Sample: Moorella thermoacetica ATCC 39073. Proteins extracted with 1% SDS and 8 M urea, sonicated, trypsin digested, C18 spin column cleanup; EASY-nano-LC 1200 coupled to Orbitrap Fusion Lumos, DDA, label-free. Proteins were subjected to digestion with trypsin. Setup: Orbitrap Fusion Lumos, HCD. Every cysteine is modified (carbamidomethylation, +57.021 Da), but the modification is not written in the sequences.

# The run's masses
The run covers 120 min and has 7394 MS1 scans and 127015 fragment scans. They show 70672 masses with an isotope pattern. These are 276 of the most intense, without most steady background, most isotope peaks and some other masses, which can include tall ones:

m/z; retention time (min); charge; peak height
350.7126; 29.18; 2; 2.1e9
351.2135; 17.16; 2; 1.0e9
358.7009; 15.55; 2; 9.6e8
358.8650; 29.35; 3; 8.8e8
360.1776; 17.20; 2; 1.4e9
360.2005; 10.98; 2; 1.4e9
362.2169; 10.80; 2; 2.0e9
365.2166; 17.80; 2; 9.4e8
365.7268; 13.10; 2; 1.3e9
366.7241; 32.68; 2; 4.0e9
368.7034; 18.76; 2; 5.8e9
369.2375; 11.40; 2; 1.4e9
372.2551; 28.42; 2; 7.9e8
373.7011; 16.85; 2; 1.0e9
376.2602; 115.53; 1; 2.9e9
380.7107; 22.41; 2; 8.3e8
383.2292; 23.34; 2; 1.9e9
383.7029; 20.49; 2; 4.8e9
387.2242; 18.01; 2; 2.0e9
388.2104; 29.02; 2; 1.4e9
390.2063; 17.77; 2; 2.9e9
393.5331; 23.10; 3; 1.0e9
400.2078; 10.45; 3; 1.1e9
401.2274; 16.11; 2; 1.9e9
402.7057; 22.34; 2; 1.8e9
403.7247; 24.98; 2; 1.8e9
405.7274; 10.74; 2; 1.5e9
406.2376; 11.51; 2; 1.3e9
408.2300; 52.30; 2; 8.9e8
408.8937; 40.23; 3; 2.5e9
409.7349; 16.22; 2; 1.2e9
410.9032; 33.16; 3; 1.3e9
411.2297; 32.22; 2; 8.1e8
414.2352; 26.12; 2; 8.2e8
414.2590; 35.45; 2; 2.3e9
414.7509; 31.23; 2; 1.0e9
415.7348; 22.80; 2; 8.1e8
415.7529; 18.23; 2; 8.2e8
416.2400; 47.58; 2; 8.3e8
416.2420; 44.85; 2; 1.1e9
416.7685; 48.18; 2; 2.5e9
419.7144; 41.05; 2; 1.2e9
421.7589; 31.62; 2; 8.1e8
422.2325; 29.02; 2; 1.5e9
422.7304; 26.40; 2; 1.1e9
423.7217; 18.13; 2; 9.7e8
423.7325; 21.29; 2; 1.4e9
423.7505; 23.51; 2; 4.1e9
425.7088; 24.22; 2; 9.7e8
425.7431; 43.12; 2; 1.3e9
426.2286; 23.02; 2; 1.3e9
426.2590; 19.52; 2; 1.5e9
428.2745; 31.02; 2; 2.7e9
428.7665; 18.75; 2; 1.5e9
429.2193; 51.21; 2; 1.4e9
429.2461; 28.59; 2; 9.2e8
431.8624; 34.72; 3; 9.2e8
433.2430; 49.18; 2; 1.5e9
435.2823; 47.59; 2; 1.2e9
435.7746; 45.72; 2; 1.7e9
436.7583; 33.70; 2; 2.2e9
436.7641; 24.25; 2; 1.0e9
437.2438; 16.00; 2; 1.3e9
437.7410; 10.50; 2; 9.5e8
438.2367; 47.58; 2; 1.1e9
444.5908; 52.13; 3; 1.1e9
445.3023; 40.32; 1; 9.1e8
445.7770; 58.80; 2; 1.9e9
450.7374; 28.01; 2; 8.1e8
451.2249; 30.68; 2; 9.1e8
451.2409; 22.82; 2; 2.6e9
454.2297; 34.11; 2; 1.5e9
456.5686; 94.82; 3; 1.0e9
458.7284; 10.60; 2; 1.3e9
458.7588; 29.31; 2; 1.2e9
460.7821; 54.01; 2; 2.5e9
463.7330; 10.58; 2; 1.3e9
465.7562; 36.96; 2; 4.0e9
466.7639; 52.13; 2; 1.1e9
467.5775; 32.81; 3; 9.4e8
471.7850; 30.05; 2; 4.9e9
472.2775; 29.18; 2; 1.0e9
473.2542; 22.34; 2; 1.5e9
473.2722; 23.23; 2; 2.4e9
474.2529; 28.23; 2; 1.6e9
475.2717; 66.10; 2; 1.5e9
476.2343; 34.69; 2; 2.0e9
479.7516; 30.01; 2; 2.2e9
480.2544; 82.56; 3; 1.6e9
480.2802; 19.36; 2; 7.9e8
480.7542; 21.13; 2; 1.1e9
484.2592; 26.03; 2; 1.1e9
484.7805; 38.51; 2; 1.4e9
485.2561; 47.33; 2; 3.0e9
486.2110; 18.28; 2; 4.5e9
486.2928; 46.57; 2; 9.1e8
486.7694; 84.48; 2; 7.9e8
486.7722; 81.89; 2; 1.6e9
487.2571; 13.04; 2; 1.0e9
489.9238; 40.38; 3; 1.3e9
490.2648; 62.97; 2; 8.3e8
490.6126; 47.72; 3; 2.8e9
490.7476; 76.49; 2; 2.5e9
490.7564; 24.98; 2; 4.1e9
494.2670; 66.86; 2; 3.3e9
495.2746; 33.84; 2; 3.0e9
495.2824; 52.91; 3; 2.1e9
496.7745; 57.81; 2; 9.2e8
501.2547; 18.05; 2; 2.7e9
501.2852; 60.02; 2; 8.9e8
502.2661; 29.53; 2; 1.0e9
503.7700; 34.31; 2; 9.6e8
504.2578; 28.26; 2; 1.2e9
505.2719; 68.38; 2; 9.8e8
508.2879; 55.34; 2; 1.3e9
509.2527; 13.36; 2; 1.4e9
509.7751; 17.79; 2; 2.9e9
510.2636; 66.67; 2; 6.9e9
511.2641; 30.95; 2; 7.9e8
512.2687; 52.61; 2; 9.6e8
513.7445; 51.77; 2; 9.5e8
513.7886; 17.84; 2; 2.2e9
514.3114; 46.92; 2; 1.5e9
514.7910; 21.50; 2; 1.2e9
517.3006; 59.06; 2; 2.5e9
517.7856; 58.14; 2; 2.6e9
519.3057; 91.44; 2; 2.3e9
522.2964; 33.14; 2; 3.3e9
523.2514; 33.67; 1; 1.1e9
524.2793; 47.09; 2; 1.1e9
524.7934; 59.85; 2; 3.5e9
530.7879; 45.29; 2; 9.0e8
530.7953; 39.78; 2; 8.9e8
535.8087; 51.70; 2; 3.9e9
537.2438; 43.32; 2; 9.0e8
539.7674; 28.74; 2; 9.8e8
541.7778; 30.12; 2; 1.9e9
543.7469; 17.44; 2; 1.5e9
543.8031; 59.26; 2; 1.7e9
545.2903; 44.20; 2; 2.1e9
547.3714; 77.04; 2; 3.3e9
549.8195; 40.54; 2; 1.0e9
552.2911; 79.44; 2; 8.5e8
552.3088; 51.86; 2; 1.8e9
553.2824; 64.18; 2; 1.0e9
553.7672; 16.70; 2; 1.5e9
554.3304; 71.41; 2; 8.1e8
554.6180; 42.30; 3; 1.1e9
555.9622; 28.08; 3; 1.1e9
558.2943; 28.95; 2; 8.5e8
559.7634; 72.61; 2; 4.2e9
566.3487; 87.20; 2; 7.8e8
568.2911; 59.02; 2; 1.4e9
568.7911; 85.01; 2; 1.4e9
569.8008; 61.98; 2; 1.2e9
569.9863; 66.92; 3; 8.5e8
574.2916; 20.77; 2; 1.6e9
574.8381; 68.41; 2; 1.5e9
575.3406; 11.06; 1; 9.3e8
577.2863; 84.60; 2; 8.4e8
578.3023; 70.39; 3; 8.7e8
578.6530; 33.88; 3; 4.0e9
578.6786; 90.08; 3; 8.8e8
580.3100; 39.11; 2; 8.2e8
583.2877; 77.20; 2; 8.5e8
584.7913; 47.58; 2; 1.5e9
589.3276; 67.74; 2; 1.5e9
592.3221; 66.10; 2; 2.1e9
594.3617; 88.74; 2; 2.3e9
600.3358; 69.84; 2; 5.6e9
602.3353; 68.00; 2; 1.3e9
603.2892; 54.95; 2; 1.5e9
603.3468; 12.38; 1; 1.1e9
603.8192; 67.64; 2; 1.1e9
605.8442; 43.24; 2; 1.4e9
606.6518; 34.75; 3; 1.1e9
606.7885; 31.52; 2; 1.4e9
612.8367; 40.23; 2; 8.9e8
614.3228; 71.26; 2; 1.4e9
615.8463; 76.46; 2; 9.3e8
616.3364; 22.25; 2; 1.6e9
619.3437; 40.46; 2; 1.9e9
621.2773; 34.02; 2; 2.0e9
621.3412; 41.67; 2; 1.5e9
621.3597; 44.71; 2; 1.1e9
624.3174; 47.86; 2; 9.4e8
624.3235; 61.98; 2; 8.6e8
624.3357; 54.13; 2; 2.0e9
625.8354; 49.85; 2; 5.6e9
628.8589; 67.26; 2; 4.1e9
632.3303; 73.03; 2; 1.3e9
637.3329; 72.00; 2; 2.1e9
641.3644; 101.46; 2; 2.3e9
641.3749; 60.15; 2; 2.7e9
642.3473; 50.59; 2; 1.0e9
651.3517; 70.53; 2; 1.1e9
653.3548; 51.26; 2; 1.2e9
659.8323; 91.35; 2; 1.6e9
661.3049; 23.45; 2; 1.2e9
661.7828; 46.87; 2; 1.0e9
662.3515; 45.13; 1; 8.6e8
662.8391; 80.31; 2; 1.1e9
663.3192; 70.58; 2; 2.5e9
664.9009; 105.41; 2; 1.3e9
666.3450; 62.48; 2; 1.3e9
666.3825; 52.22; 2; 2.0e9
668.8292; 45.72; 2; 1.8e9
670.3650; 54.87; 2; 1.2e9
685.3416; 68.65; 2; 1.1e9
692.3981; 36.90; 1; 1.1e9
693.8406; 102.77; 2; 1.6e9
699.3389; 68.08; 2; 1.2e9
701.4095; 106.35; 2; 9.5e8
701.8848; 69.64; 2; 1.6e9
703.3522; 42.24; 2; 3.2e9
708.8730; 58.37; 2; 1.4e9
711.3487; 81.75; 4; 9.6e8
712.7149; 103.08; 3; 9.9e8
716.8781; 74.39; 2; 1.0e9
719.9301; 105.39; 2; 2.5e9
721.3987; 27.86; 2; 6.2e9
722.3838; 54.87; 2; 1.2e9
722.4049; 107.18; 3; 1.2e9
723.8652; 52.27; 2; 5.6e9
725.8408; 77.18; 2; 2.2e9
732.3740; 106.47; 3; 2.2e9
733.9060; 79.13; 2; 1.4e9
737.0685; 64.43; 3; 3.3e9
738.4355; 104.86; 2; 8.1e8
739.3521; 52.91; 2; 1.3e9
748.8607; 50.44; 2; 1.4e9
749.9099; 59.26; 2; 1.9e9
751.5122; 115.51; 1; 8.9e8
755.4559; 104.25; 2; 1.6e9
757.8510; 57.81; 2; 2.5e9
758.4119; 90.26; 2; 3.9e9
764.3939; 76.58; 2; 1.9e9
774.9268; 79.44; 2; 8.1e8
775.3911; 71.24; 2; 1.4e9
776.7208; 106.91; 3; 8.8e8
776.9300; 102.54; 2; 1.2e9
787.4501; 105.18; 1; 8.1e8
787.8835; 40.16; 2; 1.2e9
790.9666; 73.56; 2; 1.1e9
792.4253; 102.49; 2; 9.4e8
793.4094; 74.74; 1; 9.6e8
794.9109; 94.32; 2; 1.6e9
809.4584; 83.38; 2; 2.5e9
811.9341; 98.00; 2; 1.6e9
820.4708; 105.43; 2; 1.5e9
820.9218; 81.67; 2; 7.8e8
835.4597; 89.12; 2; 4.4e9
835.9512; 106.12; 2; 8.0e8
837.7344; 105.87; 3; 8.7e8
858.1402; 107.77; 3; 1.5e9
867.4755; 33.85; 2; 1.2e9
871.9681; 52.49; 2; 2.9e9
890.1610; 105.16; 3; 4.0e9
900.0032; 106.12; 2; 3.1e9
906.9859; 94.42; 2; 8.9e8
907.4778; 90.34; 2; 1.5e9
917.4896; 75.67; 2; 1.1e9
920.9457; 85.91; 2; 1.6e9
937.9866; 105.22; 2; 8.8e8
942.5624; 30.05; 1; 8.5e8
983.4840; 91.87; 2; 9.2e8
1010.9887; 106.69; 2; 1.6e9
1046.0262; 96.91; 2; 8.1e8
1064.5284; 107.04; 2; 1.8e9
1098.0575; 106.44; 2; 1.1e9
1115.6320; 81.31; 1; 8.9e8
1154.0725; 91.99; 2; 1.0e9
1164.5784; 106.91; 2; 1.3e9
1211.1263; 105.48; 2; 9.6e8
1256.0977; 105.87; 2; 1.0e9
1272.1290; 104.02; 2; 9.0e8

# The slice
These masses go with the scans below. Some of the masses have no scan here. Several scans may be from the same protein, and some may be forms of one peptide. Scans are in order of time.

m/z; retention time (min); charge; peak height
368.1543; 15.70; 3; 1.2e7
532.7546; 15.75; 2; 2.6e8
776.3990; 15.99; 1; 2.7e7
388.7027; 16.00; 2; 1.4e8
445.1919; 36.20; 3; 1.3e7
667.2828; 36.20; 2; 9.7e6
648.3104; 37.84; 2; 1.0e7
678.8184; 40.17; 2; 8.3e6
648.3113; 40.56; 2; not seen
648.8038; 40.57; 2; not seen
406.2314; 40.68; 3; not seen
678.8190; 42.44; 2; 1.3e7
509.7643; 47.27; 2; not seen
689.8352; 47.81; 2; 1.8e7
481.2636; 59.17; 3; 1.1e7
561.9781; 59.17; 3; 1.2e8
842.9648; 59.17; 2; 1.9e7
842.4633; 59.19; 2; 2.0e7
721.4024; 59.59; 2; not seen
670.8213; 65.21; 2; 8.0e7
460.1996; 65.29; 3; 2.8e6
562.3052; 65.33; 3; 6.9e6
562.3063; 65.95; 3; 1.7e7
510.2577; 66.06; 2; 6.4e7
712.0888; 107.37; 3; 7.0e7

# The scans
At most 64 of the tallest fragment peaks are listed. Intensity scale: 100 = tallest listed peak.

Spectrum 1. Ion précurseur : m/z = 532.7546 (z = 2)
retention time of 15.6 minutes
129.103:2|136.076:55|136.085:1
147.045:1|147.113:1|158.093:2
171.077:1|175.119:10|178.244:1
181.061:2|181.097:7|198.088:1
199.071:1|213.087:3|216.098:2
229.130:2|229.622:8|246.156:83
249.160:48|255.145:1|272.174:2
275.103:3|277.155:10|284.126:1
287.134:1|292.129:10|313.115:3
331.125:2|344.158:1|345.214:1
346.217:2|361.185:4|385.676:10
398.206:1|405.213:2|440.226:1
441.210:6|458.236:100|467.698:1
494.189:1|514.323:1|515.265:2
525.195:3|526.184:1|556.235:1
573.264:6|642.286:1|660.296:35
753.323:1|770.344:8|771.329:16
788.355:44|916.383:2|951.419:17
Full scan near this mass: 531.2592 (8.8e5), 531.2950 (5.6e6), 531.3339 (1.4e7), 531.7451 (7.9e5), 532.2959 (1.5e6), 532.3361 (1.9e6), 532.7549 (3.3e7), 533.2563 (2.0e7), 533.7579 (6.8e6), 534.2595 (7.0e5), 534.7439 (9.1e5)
Candidate sequences:
1. IYQSDPDAR	50%
2. LYQSDPDAR	50%
I/L variants: identical fragment masses.
From: 3-isopropylmalate dehydratase large subunit (leuC, Q2RG98)
Labelled peaks for the first candidate:
ion	m/z
y4	458.236
y2	246.156
Y immonium	136.076
a2	249.160
y7	788.355
y6	660.296
y8	951.419
y7-NH3	771.329
y7-H2O++	385.676
int YQ	292.129
y1	175.119
b2	277.155
y4++	229.622
y7-H2O	770.344
y4-NH3	441.210
y5	573.264
y3	361.185
int QSD-H2O	313.115
int DP	213.087
b3	405.213
int QSD	331.125
y2-NH3	229.130
int QS	216.098
y1-NH3	158.093
y8-NH3++	467.698
y4-H2O	440.226
y3-NH3	344.158
int PDA	284.126
y5++	287.134
y6-H2O	642.286
int YQSD	494.189
int QS-H2O	198.088
y5-NH3	556.235

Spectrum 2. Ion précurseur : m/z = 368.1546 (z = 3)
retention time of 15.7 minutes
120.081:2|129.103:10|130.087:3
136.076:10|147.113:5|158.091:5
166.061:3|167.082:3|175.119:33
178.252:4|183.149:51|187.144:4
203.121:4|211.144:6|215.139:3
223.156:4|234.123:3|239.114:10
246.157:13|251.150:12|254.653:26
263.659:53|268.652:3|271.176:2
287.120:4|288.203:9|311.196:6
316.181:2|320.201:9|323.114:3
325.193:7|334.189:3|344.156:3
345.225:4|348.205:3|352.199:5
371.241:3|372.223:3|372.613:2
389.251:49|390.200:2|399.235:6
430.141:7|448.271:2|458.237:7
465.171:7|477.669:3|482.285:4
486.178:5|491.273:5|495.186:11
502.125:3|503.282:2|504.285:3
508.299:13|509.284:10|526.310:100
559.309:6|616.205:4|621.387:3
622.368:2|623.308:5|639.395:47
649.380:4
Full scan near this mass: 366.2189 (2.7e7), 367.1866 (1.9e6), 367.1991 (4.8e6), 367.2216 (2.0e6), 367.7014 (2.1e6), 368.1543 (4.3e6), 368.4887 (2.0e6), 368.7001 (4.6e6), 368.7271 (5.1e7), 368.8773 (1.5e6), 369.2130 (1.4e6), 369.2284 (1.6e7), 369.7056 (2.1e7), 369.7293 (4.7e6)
Candidate sequences:
1. IYQSDPDAR with a calcium ion in place of two protons (+37.947 Da) (unlocalised)	20%
2. LYQSDPDAR + a calcium ion in place of two protons (+37.947 Da) (site open)	20%
I/L variants: identical fragment masses.
From: 3-isopropylmalate dehydratase large subunit (leuC, Q2RG98), if the peptide is right
Labelled peaks for the first candidate:
ion	m/z
y1	175.119
y2	246.157
y8++	495.186
Y immonium	136.076
y4	458.237
y1-NH3	158.091
y8-H2O++	486.178
y3-NH3	344.156

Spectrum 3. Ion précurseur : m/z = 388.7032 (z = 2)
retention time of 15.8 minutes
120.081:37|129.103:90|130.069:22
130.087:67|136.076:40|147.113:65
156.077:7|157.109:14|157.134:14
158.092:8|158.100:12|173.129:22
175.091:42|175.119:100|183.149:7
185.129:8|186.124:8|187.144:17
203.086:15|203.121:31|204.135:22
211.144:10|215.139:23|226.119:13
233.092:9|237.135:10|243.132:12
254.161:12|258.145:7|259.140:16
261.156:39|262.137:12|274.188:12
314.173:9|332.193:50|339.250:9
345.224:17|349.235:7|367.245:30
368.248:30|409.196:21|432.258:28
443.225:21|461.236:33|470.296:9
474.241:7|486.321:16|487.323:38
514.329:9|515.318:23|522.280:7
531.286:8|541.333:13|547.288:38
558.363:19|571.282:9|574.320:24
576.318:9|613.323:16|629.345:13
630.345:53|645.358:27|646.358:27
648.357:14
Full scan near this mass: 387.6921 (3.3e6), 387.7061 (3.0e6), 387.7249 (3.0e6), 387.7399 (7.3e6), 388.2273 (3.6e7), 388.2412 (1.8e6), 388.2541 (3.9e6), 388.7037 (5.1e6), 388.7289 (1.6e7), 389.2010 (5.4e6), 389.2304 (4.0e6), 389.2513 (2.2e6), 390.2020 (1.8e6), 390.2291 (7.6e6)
Candidate sequences:
1. MAIEAGGK	99%
From: 3-isopropylmalate dehydratase large subunit (leuC, Q2RG98)
Labelled peaks:
ion	m/z
y1-H2O	129.103
y1-NH3	130.087
y1	147.113
y4	332.193
a2	175.091
y3	261.156
y5	461.236
y7	645.358
y6	574.320
y2	204.135
y5-H2O	443.225
b2	203.086
int AIE	314.173
y2-H2O	186.124

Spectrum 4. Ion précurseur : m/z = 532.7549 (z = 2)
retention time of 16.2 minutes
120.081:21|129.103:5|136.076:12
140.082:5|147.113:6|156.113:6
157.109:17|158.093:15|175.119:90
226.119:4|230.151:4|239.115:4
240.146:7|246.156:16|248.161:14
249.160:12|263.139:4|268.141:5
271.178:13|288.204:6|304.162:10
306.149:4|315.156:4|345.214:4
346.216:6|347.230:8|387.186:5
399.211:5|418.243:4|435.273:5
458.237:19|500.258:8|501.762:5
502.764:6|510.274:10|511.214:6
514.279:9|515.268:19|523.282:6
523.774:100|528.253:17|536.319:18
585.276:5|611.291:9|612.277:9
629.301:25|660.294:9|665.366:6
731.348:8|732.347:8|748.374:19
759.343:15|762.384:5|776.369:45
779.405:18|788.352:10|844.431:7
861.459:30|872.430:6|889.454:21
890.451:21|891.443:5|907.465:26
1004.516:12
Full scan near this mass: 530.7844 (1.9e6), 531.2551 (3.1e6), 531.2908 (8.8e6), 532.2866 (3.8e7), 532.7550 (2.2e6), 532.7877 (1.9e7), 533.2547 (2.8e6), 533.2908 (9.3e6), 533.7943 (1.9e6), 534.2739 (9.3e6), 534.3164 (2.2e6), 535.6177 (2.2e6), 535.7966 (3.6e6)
Candidate sequences:
1. IYQSDPDAR	50%
2. LYQSDPDAR	50%
I/L variants: identical fragment masses.
From: 3-isopropylmalate dehydratase large subunit (leuC, Q2RG98)
Labelled peaks for the first candidate:
ion	m/z
y1	175.119
y4	458.237
y1-H2O	157.109
y2	246.156
y1-NH3	158.093
Y immonium	136.076
a2	249.160
y7	788.352
y6	660.294
Probably mixed in: RQNETFIR (2+), giving y2 288.204, b3 399.211, y3 435.273, b4 528.253, y4 536.319, b5 629.301, y5 665.366, b6 776.369, y6 779.405, b7 889.454, y7 907.465

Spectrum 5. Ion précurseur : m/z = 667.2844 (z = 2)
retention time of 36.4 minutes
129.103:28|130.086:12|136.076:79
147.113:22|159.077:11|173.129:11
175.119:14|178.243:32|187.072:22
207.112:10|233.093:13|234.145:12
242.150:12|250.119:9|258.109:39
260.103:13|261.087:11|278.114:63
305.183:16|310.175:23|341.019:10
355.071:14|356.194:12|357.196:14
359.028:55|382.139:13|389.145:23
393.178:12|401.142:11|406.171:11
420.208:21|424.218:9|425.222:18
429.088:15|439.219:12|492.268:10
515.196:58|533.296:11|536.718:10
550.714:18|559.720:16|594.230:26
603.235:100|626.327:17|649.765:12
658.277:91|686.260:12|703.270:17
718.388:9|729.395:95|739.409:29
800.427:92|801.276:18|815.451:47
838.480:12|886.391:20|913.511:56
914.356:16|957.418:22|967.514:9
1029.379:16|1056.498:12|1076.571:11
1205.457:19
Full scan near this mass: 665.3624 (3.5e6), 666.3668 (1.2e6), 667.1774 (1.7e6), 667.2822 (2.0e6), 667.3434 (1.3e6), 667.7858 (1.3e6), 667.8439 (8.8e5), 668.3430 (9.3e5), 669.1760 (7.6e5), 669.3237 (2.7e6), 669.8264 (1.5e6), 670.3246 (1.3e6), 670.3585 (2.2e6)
Candidate sequences:
1. YNQEIDIDASK with a calcium ion in place of two protons (+37.947 Da) (unlocalised)	90%
From: 3-isopropylmalate dehydratase large subunit (leuC, Q2RG98)
Labelled peaks:
ion	m/z
parent-H2O++	658.277
Y immonium	136.076
b2	278.114
y1-H2O	129.103
b3-NH3	389.145
y1	147.113
y4	420.208
b6	801.276
b7	914.356
y3	305.183
b8	1029.379
b2-H2O	260.103
y2	234.145
y1-NH3	130.086
y6	686.260
b2-NH3	261.087
y5	533.296
b3	406.171
a2	250.119

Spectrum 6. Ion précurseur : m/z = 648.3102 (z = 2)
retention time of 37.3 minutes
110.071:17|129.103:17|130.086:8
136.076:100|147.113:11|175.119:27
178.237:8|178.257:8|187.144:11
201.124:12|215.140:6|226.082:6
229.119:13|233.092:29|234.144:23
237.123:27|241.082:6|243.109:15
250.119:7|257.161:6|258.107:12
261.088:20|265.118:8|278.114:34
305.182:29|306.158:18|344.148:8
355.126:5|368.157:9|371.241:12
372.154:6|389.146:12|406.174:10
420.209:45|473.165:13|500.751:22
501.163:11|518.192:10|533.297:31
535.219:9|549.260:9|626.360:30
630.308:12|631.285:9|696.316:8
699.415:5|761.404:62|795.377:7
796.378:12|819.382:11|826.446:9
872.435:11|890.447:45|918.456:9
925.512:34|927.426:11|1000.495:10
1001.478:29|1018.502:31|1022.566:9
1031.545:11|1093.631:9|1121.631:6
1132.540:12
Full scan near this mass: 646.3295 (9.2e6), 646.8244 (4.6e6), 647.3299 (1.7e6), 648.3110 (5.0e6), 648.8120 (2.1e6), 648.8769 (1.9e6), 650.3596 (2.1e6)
Relative to scan 5, the neutral mass is about 37.95 Da lighter. Shared peaks include scan 5's b2, b3, y1, y2, y3, y4 and y5.
Candidate sequences:
1. YNQEIDIDASK	99%
From: 3-isopropylmalate dehydratase large subunit (leuC, Q2RG98)
Labelled peaks:
ion	m/z
Y immonium	136.076
y7	761.404
y8	890.447
y4	420.209
b2	278.114
y5	533.297
y9	1018.502
y3	305.182
y9-NH3	1001.478
y2	234.144
y9-H2O++	500.751
b2-NH3	261.088
y1-H2O	129.103
int NQ	243.109
int ID	229.119
y10	1132.540
y6-H2O	630.308
int ID-CO	201.124
b3-NH3	389.146
int QE	258.107
y1	147.113
y8-H2O	872.435
b3	406.174
b4-NH3	518.192
y9-H2O	1000.495
b4	535.219
y1-NH3	130.086
int DID	344.148
a2	250.119
int NQE	372.154

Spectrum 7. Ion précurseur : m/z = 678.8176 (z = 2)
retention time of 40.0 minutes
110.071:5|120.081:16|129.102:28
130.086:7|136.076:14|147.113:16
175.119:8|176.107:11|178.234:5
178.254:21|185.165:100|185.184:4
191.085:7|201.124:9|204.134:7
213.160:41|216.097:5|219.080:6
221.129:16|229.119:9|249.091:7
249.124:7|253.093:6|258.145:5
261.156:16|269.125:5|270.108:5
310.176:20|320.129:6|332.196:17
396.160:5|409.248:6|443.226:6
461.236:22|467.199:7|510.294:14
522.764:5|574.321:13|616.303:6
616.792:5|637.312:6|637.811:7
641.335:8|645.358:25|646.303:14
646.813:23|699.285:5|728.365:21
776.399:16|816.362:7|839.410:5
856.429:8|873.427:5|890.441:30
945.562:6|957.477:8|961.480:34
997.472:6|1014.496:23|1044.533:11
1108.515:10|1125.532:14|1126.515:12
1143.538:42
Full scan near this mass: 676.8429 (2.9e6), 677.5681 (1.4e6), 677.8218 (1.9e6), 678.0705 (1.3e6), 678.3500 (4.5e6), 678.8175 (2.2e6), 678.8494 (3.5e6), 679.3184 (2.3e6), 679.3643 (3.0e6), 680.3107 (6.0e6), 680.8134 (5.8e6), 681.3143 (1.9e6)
Relative to scan 3, the neutral mass is about 580.23 Da heavier. Shared peaks include that scan's y1, y2, y3, y4, y5, y6 and y7.
Candidate sequences:
1. FTM[+15.9949]ANMAIEAGGK	99%
From: 3-isopropylmalate dehydratase large subunit (leuC, Q2RG98)
Labelled peaks:
ion	m/z
y10	961.480
y9	890.441
y1-H2O	129.102
y7	645.358
y5	461.236
y4	332.196
y3	261.156
a2	221.129
y8	776.399
y1	147.113
F immonium	120.081
y6	574.321
y11	1108.515
b4	467.199
y2	204.134
b2	249.124
y1-NH3	130.086
int TM[+15.9949]A	320.129
y5-H2O	443.226
b3	396.160

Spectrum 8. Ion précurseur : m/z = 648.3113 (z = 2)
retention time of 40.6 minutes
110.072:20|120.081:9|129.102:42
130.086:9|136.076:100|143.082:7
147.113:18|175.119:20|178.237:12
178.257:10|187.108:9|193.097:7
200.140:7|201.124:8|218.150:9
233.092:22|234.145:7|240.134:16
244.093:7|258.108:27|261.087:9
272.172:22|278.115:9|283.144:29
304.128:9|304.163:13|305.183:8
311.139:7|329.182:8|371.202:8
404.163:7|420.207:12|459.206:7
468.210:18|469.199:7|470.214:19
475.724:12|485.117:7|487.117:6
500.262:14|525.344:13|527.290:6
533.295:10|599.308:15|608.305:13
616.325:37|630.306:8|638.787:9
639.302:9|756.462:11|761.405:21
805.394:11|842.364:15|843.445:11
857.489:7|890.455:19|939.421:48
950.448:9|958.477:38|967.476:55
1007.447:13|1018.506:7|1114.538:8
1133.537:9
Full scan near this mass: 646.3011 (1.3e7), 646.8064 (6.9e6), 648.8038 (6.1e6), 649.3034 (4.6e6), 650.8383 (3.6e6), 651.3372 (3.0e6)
The same precursor as scan 6, but 3 min later. Shared peaks include that scan's y1, y2, y3, y4, y5, y7, y8 and y9.
Candidate sequences:
1. YNQEIDIDASK	99%
From: 3-isopropylmalate dehydratase large subunit (leuC, Q2RG98)
Labelled peaks:
ion	m/z
Y immonium	136.076
y1-H2O	129.102
y7	761.405
y8	890.455
y1	147.113
y4	420.207
y5	533.295
y1-NH3	130.086
b2	278.115
b2-NH3	261.087
parent-H2O++	639.302
y6-H2O	630.306
y3	305.183
y10-H2O	1114.538
y2	234.145
y9	1018.506

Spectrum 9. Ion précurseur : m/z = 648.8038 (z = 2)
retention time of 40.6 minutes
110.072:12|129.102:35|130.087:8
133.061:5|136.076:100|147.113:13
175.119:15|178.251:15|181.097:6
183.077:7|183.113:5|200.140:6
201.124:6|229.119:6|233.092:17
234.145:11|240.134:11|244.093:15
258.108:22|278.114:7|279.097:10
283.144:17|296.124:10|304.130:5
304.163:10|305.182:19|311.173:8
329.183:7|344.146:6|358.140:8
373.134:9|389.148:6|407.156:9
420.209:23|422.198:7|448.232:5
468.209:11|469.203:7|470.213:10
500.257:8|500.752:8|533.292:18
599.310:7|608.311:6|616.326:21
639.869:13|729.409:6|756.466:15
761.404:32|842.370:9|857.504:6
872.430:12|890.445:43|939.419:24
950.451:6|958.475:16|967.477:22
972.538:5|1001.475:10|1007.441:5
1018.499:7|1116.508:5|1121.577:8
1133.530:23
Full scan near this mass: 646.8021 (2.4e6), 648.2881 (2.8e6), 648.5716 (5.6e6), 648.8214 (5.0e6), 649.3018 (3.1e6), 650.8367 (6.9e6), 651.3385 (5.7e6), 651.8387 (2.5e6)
Against scan 8, this peptide measures about 0.99 Da heavier. The peaks in common include scan 8's y1, y2, y3, y4, y5, y7, y8 and y9. Shifted by that mass: scan 8's b2 to 279.097.
Candidate sequences:
1. YN[+0.9840]QEIDIDASK	95%
From: 3-isopropylmalate dehydratase large subunit (leuC, Q2RG98)
Labelled peaks:
ion	m/z
Y immonium	136.076
y8	890.445
y1-H2O	129.102
y7	761.404
y4	420.209
y10	1133.530
int QE	258.108
y3	305.182
y5	533.292
int N[+0.9840]Q	244.093
y1	147.113
y8-H2O	872.430
y2	234.145
b2	279.097
y9-NH3	1001.475
b3	407.156
int N[+0.9840]QE	373.134
y9-H2O++	500.752
y1-NH3	130.087
y9	1018.499
int DID	344.146
int ID-CO	201.124
b3-H2O	389.148
int ID	229.119
y10-NH3	1116.508

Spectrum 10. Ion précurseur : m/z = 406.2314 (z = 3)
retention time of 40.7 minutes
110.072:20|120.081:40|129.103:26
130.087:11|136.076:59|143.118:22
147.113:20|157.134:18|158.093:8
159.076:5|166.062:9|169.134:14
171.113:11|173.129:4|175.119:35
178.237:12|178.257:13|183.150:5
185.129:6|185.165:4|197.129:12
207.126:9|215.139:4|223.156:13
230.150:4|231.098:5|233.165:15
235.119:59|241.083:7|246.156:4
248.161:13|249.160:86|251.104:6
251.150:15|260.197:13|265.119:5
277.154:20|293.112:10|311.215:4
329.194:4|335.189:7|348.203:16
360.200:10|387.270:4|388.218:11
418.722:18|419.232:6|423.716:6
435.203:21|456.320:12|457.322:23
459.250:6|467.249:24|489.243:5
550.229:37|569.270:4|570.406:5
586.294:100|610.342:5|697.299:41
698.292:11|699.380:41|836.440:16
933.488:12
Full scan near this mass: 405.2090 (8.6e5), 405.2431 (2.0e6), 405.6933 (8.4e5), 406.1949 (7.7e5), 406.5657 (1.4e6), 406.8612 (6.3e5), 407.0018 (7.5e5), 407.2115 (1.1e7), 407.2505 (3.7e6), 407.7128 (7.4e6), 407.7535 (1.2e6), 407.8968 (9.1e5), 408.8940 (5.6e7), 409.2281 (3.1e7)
Candidate sequences:
1. VALPHLPENAR	99%
From: 3-isopropylmalate dehydratase large subunit (leuC, Q2RG98)
Labelled peaks:
ion	m/z
y5	586.294
y6	699.380
y1	175.119
y8++	467.249
a2	143.118
H immonium	110.072
y7++	418.722
y7	836.440
int LPH	348.203
y8	933.488
b2	171.113
y3	360.200
y1-NH3	158.093
y4	489.243
y5-NH3	569.270
y2	246.156

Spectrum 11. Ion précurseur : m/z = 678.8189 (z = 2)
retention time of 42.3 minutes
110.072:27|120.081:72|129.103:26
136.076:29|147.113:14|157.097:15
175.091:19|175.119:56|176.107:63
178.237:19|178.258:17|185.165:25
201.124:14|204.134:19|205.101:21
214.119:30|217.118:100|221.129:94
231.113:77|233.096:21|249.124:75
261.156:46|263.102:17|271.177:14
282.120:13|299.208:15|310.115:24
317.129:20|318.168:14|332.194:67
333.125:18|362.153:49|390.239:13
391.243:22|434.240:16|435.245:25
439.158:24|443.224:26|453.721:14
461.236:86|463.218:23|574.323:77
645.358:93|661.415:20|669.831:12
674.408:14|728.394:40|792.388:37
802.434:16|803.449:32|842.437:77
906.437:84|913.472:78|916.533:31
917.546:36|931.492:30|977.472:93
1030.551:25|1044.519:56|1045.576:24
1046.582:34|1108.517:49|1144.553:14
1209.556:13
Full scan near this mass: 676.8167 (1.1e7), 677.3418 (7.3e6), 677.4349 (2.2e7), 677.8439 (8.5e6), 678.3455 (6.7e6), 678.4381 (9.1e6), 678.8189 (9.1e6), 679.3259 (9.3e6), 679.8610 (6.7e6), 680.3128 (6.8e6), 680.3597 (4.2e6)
The same precursor as scan 7, but 2 min later. A modification may sit on another residue here, which would move the fragments between the two sites. Shared peaks include that scan's y1, y2, y3, y4, y5, y6, y7 and y11.
Candidate sequences:
1. FTMANM[+15.9949]AIEAGGK	99%
From: 3-isopropylmalate dehydratase large subunit (leuC, Q2RG98)
Labelled peaks:
ion	m/z
a2	221.129
y7	645.358
y10	977.472
y5	461.236
y9	906.437
y10-CH4SO	913.472
y6	574.323
y9-CH4SO	842.437
b2-H2O	231.113
b2	249.124
F immonium	120.081
y4	332.194
y11-CH4SO	1044.519
y11	1108.517
b3-H2O	362.153
y3	261.156
y8-CH4SO	728.394
y8	792.388
y5-H2O	443.224
y1-H2O	129.103
int TM-CO	205.101
int TM	233.096
int MAN	317.129
y2	204.134
int ANM[+15.9949]	333.125
y9++	453.721
y1	147.113
y12	1209.556

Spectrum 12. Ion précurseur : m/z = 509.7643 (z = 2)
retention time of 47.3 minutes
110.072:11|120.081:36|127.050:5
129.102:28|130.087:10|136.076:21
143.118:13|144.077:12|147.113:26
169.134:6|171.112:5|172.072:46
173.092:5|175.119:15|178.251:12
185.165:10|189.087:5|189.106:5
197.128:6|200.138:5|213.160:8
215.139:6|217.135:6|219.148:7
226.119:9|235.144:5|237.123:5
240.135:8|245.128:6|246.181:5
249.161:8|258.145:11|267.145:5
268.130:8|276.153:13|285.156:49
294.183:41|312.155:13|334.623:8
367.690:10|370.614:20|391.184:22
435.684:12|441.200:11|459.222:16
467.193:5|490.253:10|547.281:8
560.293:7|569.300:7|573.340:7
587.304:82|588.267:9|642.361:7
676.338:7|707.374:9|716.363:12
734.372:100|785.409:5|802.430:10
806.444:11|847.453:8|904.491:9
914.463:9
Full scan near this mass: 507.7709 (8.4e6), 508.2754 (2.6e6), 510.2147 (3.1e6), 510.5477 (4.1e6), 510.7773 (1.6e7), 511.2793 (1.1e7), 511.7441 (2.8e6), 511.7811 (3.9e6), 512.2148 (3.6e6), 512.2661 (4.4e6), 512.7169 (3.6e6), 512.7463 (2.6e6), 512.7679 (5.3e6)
Candidate sequences:
1. NGIFPVDEK	99%
From: 3-isopropylmalate dehydratase large subunit (leuC, Q2RG98)
Labelled peaks:
ion	m/z
y6	734.372
y5	587.304
b3	285.156
b2	172.072
F immonium	120.081
y1-H2O	129.102
y1	147.113
y3	391.184
int FPVD	459.222
int PVD	312.155
y2	276.153
int GI-CO	143.118
a2	144.077
y6-H2O	716.363
int PVDE	441.200
y2-H2O	258.145
y1-NH3	130.087
y6++	367.690
y4	490.253
y7	847.453
b3-NH3	268.130
int FP-CO	217.135
int FP	245.128
int PV	197.128
int PV-CO	169.134
int GI	171.112
b3-H2O	267.145

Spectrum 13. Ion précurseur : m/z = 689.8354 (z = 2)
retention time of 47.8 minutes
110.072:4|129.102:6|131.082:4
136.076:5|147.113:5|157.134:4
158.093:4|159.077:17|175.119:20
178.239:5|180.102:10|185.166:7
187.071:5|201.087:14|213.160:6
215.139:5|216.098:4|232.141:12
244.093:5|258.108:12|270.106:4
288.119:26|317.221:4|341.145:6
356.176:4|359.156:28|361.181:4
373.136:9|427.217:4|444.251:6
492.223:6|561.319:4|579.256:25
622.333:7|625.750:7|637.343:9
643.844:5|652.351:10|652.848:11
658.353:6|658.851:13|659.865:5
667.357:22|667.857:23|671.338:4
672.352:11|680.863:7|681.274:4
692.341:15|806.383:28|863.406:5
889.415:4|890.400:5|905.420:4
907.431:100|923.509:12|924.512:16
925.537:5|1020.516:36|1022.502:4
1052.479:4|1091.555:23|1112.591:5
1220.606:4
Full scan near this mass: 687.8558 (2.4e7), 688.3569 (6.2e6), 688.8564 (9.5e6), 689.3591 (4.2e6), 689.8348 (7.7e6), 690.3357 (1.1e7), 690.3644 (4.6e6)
Candidate sequences:
1. TGEAITNLSMEGR	99%
From: 3-isopropylmalate dehydratase large subunit (leuC, Q2RG98)
Labelled peaks:
ion	m/z
y8	907.431
y9	1020.516
y7	806.383
b4	359.156
b3	288.119
y5	579.256
y10	1091.555
y1	175.119
b2	159.077
y6	692.341
int EA	201.087
int GEA	258.108
y2	232.141
b4-H2O	341.145
y4	492.223
y8-NH3	890.400
int IT	215.139
int GE	187.071
y3	361.181
y1-NH3	158.093
y8-H2O	889.415
b3-H2O	270.106
int TN	216.098
a2	131.082
y11	1220.606

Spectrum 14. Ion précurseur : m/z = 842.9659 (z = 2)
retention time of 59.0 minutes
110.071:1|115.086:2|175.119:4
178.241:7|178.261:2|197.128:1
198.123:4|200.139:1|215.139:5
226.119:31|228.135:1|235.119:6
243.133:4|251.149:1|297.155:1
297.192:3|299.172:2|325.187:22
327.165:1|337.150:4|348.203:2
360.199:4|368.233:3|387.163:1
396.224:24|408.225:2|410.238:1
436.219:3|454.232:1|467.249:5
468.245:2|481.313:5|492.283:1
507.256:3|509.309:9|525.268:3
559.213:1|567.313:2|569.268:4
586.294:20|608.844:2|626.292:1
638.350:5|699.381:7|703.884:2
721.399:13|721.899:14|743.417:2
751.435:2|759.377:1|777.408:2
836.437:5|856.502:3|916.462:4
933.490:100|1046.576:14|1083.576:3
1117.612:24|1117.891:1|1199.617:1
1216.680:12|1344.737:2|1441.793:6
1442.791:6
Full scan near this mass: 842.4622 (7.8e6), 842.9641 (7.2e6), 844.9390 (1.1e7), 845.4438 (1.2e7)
Candidate sequences:
1. IEPQVALPHLPENAR isolated at M+1	99%
From: 3-isopropylmalate dehydratase large subunit (leuC, Q2RG98)
Labelled peaks:
ion	m/z
y8	933.490
int PQ	226.119
int PQVA	396.224
y10	1117.612
int PQV	325.187
y5	586.294
y13++ iso1	721.899
y9	1046.576
y13++	721.399
y11	1216.680
int PQVAL	509.309
y6	699.381
int PH	235.119
y13 iso1	1442.791
y13	1441.793
y7	836.437
a2	215.139
b6	638.350
y8++	467.249
y3	360.199
int PQ-CO	198.123
b2	243.133
y8-NH3	916.462
y1	175.119
y5-NH3	569.268
int LPH	348.203
y14-NH3++	777.408
b7	751.435
y12	1344.737
y11++	608.844
b4	468.245
b5	567.313
int QVA	299.172
int QV	228.135
int QV-CO	200.139
H immonium	110.071
int EPQV	454.232
int HL	251.149

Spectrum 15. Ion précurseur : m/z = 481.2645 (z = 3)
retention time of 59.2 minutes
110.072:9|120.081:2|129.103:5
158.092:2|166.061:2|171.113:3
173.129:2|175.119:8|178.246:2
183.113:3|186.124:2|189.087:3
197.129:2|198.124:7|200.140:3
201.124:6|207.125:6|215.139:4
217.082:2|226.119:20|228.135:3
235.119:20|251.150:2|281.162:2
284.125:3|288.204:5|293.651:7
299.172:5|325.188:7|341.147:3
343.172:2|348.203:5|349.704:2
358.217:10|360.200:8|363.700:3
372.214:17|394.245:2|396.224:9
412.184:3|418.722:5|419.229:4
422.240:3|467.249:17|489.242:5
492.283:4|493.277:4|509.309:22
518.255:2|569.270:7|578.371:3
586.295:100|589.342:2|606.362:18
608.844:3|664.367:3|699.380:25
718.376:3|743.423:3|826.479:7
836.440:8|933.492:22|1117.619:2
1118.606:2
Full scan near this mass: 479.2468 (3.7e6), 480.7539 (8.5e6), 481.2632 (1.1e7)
Relative to scan 10, this peptide measures about 225.10 Da heavier. Shared peaks include scan 10's y3, y4, y5, y6, y7, y7++, y8 and y8++.
Candidate sequences:
1. PQVALPHLPENAR	90%
From: 3-isopropylmalate dehydratase large subunit (leuC, Q2RG98)
Labelled peaks:
ion	m/z
y5	586.295
y6	699.380
y8	933.492
b5	509.309
b2	226.119
int PH	235.119
b6	606.362
b7++	372.214
y8++	467.249
H immonium	110.072
b4	396.224
y7	836.440
y3	360.200
y1	175.119
y5++	293.651
y5-NH3	569.270
b3	325.188
a2	198.124
int PH-CO	207.125
y7++	418.722
int QVA	299.172
int LPH	348.203
y4	489.242
b5-NH3	492.283
b7	743.423
y12-NH3++	664.367
int QV	228.135
y11++	608.844
int QV-CO	200.140
b7-NH3++	363.700
int PEN	341.147
int VA	171.113
a6	578.371
int PENA	412.184
int HL	251.150
y10	1117.619
y3-NH3	343.172
y1-NH3	158.092

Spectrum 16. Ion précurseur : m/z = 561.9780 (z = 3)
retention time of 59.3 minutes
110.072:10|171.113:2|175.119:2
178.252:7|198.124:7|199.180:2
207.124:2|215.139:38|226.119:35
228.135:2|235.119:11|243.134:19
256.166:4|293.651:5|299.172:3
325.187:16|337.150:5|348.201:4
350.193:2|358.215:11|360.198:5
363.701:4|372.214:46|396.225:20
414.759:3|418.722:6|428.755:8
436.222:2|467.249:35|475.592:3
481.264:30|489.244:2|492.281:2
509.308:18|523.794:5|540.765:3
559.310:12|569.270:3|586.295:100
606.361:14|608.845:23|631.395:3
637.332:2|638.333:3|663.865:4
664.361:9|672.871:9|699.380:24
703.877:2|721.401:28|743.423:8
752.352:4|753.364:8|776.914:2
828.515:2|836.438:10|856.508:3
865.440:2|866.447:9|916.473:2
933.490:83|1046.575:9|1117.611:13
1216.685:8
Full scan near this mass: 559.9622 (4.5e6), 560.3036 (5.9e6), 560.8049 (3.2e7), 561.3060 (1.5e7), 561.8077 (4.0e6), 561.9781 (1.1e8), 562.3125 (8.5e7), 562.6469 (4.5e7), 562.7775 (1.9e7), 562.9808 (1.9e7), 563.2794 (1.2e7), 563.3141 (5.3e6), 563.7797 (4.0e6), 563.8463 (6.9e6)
Against scan 15, the neutral mass is about 242.14 Da heavier. The two peak together, so the shorter may have broken off the longer in the ion source. The peaks in common include scan 15's y5++, y6, y7, y7++, y8, y8++, y10 and y11++.
Candidate sequences:
1. IEPQVALPHLPENAR	99%
From: 3-isopropylmalate dehydratase large subunit (leuC, Q2RG98)
Labelled peaks:
ion	m/z
y5	586.295
y8	933.490
a2	215.139
int PQ	226.119
y8++	467.249
y13++	721.401
y6	699.380
y11++	608.845
int PQVA	396.225
b2	243.134
int PQVAL	509.308
int PQV	325.187
int PQVALP	606.361
y10	1117.611
y10++	559.310
int PH	235.119
H immonium	110.072
y7	836.438
y9	1046.575
y12-NH3++	664.361
y12++	672.871
y11	1216.685
int PQ-CO	198.124
y7++	418.722
y5++	293.651
y3	360.198
y9++	523.794
y12-H2O++	663.865
int LPH	348.201
int QVA	299.172
y5-NH3	569.270
y4	489.244
y1	175.119
int VA	171.113
int QV	228.135
int PH-CO	207.124
y6++	350.193
y14-H2O++	776.914
y8-NH3	916.473
Probably mixed in: AAILDFAANSK (2+), giving b3 256.166, y6 637.332, y7 752.352, y8 865.440

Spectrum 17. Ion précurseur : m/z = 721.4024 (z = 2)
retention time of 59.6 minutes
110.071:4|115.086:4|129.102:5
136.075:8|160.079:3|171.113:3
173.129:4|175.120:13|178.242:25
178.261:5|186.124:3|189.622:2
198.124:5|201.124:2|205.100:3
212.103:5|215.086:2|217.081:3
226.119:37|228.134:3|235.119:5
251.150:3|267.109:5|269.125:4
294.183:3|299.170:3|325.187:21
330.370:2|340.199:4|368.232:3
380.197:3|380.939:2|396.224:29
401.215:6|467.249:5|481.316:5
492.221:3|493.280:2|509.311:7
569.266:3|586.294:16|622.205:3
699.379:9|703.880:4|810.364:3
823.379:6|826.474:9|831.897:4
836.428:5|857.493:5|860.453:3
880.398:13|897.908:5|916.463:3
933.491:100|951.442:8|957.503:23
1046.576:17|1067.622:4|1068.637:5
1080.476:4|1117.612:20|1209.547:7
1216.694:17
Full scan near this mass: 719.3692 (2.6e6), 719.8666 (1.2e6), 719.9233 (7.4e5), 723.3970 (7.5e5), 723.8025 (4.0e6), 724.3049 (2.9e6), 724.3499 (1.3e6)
The same neutral mass as scan 15, at another charge and at about the same time. Recurring here: that scan's b4, b5, y1, y5, y6, y8, y8++ and y10.
Candidate sequences:
1. PQVALPHLPENAR	99%
From: 3-isopropylmalate dehydratase large subunit (leuC, Q2RG98)
Labelled peaks:
ion	m/z
y8	933.491
b2	226.119
b4	396.224
b3	325.187
y10	1117.612
y9	1046.576
y5	586.294
y1	175.120
y6	699.379
b5	509.311
a5	481.316
a2	198.124
y8++	467.249
int PH	235.119
H immonium	110.071
y8-NH3	916.463
y5-NH3	569.266
int HL	251.150
a4	368.232
int QV	228.134
int QVA	299.170
int VA	171.113

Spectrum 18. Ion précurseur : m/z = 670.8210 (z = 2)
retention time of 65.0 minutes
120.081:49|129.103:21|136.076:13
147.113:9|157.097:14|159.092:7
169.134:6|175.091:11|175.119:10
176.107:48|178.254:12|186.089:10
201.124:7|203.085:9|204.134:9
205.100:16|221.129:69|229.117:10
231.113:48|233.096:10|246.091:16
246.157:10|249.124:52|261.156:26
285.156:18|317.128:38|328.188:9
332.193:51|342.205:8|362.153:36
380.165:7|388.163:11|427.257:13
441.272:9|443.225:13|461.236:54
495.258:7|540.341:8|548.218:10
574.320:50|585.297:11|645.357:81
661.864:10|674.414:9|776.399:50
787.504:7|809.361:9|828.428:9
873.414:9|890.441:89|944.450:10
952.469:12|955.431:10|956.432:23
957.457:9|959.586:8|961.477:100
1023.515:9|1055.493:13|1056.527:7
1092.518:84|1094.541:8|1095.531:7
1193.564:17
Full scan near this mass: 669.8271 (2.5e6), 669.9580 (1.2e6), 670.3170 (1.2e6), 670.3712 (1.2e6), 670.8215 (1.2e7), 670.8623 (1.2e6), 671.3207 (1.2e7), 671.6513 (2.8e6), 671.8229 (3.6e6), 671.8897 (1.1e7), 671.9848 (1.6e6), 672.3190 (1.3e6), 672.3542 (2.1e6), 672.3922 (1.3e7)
Compared with scan 7, this peptide measures about 15.99 Da lighter. The peaks in common include that scan's y3, y4, y5, y6, y7, y8, y9 and y10. Moved by the same mass: that scan's b3 to 380.165, y11 to 1092.518.
Candidate sequences:
1. FTMANMAIEAGGK	99%
From: 3-isopropylmalate dehydratase large subunit (leuC, Q2RG98)
Labelled peaks:
ion	m/z
y10	961.477
y9	890.441
y11	1092.518
y7	645.357
a2	221.129
y5	461.236
b2	249.124
y4	332.193
y6	574.320
y8	776.399
F immonium	120.081
b2-H2O	231.113
int MAN	317.128
b3-H2O	362.153
y3	261.156
y1-H2O	129.103
y12	1193.564
int NM	246.091
int TM-CO	205.100
y5-H2O	443.225
int ANMA	388.163
int MA-CO	175.091
int TM	233.096
y10-NH3	944.450
int AN	186.089
b5-NH3	548.218
int MA	203.085
y2	204.134
y9-NH3	873.414
y1	147.113
b3	380.165

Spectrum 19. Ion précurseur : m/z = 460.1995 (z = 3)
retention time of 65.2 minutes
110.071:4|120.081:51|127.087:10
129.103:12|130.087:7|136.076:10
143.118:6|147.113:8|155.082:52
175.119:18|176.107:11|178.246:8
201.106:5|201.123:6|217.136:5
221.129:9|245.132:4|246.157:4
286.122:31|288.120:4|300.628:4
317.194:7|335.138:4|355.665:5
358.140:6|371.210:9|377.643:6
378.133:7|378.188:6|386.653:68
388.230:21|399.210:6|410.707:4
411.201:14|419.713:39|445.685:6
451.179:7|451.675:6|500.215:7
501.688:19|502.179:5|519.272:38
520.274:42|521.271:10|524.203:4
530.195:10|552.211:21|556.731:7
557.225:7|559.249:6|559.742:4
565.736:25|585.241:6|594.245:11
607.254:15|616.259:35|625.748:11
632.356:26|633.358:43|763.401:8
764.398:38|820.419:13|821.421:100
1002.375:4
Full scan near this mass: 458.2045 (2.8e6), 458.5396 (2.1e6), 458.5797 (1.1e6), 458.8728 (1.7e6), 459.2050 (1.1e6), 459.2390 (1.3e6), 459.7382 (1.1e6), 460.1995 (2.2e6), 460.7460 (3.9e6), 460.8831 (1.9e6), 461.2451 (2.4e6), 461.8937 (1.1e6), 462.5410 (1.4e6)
Candidate sequences: unidentified

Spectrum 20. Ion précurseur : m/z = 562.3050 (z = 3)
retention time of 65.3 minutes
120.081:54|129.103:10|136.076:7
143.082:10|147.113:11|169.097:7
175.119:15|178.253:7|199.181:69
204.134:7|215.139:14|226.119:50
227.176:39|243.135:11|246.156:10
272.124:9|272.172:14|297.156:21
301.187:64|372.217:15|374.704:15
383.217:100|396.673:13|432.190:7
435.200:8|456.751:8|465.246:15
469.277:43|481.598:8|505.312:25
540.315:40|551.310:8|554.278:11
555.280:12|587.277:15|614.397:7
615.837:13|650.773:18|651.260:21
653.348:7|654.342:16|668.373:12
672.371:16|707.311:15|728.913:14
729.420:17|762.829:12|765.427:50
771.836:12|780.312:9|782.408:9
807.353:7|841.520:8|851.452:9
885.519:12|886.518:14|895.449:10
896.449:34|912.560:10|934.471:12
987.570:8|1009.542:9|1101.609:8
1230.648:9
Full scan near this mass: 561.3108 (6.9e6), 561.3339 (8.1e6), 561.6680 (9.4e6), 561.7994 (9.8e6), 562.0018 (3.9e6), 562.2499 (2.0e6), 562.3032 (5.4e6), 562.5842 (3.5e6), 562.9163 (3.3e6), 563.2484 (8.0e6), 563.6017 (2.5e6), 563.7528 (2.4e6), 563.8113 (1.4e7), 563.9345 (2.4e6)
Candidate sequences:
1. IEPQVALPHLPEN[+0.9840]AR	40%
From: 3-isopropylmalate dehydratase large subunit (leuC, Q2RG98), if the peptide is right
Labelled peaks:
ion	m/z
y5	587.277
y1	175.119
a2	215.139
y8	934.471
b2	243.135
y2	246.156
y13+++	481.598

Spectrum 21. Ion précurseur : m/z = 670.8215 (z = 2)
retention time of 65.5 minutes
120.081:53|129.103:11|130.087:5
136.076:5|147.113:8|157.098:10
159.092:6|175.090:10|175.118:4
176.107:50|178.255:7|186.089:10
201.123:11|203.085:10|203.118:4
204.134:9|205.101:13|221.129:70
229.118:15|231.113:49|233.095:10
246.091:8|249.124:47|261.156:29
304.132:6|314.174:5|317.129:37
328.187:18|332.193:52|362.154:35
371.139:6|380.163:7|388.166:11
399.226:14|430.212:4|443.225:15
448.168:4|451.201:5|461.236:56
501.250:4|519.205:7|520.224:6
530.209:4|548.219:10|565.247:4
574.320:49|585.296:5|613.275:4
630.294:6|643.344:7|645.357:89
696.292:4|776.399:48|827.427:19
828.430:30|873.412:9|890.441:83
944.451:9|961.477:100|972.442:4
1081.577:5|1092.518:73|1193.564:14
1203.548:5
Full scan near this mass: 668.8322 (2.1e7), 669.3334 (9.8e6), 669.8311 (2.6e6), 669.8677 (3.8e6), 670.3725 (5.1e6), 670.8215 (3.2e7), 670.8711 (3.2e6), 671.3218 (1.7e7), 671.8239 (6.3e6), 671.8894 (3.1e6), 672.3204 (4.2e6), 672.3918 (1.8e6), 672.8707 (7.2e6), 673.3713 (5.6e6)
The same precursor as scan 18 and at about the same time. Recurring here: scan 18's y5, y6, y7, y8, y9, y10, y11 and y12.
Candidate sequences:
1. FTMANMAIEAGGK	99%
From: 3-isopropylmalate dehydratase large subunit (leuC, Q2RG98)
Labelled peaks:
ion	m/z
y10	961.477
y7	645.357
y9	890.441
y11	1092.518
a2	221.129
y5	461.236
F immonium	120.081
y4	332.193
y6	574.320
b2-H2O	231.113
y8	776.399
b2	249.124
int MAN	317.129
b3-H2O	362.154
y3	261.156
y5-H2O	443.225
y12	1193.564
int TM-CO	205.101
int ANMA	388.166
y1-H2O	129.103
int TM	233.095
b5-NH3	548.219
int MA-CO	175.090
int MA	203.085
int AN	186.089
y9-NH3	873.412
y2	204.134
y10-NH3	944.451
int NM	246.091
y1	147.113
b3	380.163
int TMA	304.132
b4	451.201
y1-NH3	130.087
y7-H2O++	314.174
int NMAI	430.212
b5	565.247
int MANM	448.168
Probably mixed in: DIVAIPSPNGDIK (2+), giving b2 229.118, b3 328.187, b4 399.226, y6 643.344, y8 827.427

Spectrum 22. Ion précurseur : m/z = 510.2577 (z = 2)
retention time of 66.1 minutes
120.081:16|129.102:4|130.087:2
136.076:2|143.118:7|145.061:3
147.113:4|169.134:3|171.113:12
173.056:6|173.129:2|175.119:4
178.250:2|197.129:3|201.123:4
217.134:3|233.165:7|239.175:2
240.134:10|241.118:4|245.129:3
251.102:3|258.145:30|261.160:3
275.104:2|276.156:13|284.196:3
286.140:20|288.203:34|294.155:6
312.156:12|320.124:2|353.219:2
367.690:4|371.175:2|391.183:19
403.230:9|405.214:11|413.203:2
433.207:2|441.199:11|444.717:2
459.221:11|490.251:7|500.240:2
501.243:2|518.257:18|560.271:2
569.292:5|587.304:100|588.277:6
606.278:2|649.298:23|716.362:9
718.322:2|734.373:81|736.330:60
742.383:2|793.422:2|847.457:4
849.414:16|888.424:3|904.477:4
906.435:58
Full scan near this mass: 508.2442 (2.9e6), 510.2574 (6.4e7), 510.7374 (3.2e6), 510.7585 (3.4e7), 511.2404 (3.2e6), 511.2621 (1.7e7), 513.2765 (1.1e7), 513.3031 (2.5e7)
Against scan 12, the neutral mass is about 0.99 Da heavier. The peaks in common include scan 12's y1, y2, y3, y4, y5, y6, y6++ and y7. Moved by the same mass: that scan's b2 to 173.056, b3 to 286.140.
Candidate sequences:
1. N[+0.9840]GIFPVDEK	99%
From: 3-isopropylmalate dehydratase large subunit (leuC, Q2RG98)
Labelled peaks:
ion	m/z
y5	587.304
y6	734.373
a3	258.145
b3	286.140
y3	391.183
F immonium	120.081
y2	276.156
int GI	171.113
int PVD	312.156
a4	405.214
int FPVD	459.221
int PVDE	441.199
y6-H2O	716.362
int IF-CO	233.165
y4	490.251
int GI-CO	143.118
y5++	294.155
b2	173.056
y5-H2O	569.292
y1	147.113
y6++	367.690
y7	847.457
y1-H2O	129.102
y8	904.477
int IF	261.160
a2	145.061
int FP	245.129
int PV-CO	169.134
int PV	197.129
int FP-CO	217.134
b4	433.207
y1-NH3	130.087

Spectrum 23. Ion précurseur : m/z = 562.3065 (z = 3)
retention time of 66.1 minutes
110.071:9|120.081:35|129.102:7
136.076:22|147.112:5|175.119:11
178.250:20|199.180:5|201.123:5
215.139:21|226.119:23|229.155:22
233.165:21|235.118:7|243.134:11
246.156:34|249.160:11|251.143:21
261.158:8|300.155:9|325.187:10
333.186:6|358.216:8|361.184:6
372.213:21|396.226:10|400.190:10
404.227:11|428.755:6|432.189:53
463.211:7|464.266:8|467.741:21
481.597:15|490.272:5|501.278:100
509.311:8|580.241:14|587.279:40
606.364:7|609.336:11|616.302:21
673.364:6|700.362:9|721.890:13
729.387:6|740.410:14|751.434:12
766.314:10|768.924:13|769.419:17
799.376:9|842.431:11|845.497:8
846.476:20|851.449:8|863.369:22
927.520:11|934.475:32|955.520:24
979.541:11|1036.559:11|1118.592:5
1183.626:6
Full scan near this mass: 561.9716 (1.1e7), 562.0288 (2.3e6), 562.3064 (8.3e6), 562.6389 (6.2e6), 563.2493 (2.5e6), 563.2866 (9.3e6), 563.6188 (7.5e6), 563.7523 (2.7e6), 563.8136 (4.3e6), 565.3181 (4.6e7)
Against scan 16, the neutral mass is about 0.99 Da heavier. The peaks in common include scan 16's b2 and y1. Shifted by that mass, divided by the ion's charge: that scan's y3 to 361.184, y5 to 587.279, y6 to 700.362, y8 to 934.475, y8++ to 467.741.
Candidate sequences:
1. IEPQVALPHLPEN[+0.9840]AR	99%
From: 3-isopropylmalate dehydratase large subunit (leuC, Q2RG98)
Labelled peaks:
ion	m/z
y5	587.279
y2	246.156
y8	934.475
y8++	467.741
a2	215.139
y13+++	481.597
y13++	721.890
b7	751.434
b2	243.134
y11++	609.336
y1	175.119
int PQVA	396.226
int PQV	325.187
H immonium	110.071
y6	700.362
int PQVAL	509.311
int PQVALP	606.364
y3	361.184
y12++	673.364
y10	1118.592

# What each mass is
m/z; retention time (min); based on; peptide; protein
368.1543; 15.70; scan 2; IYQSDPDAR, carrying a calcium ion in place of two protons (+37.947 Da) at an undetermined site (only a guess); leuC, if the peptide is right
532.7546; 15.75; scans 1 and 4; IYQSDPDAR (I or L uncertain); leuC
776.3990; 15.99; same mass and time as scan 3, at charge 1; MAIEAGGK; leuC
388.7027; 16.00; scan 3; MAIEAGGK; leuC
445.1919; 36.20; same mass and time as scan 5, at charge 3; YNQEIDIDASK and a calcium ion in place of two protons (+37.947 Da), position not fixed by the fragments; leuC
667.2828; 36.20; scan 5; YNQEIDIDASK + a calcium ion in place of two protons (+37.947 Da) (site open); leuC
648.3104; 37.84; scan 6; YNQEIDIDASK; leuC
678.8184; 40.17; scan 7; FTM[+15.9949]ANMAIEAGGK; leuC
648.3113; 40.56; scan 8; YNQEIDIDASK; leuC
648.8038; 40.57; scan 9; YN[+0.9840]QEIDIDASK; leuC
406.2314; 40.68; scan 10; VALPHLPENAR; leuC
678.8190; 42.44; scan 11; FTMANM[+15.9949]AIEAGGK; leuC
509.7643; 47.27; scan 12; NGIFPVDEK; leuC
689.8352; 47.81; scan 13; TGEAITNLSMEGR; leuC
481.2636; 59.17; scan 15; PQVALPHLPENAR; leuC
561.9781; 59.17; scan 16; IEPQVALPHLPENAR; leuC
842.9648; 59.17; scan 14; IEPQVALPHLPENAR isolated at M+1; leuC
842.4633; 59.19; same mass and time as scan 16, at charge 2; IEPQVALPHLPENAR; leuC
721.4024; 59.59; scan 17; PQVALPHLPENAR; leuC
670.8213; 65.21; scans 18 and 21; FTMANMAIEAGGK; leuC
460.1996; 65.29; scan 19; no label; -
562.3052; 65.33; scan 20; IEPQVALPHLPEN[+0.9840]AR (only a guess); leuC, if the peptide is right
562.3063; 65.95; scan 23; IEPQVALPHLPEN[+0.9840]AR; leuC
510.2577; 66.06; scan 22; N[+0.9840]GIFPVDEK; leuC
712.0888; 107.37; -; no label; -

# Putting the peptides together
- Scans 1, 3, 4, 5, 6, 7, 8, 9, 10, 11, 12, 13, 14, 15, 16, 17, 18, 21, 22 and 23: 9 peptides of 3-isopropylmalate dehydratase large subunit (leuC, Q2RG98). These scans cover residues 199-233 and 248-282 of its 421 residues. Scans 2 and 20 may belong here too.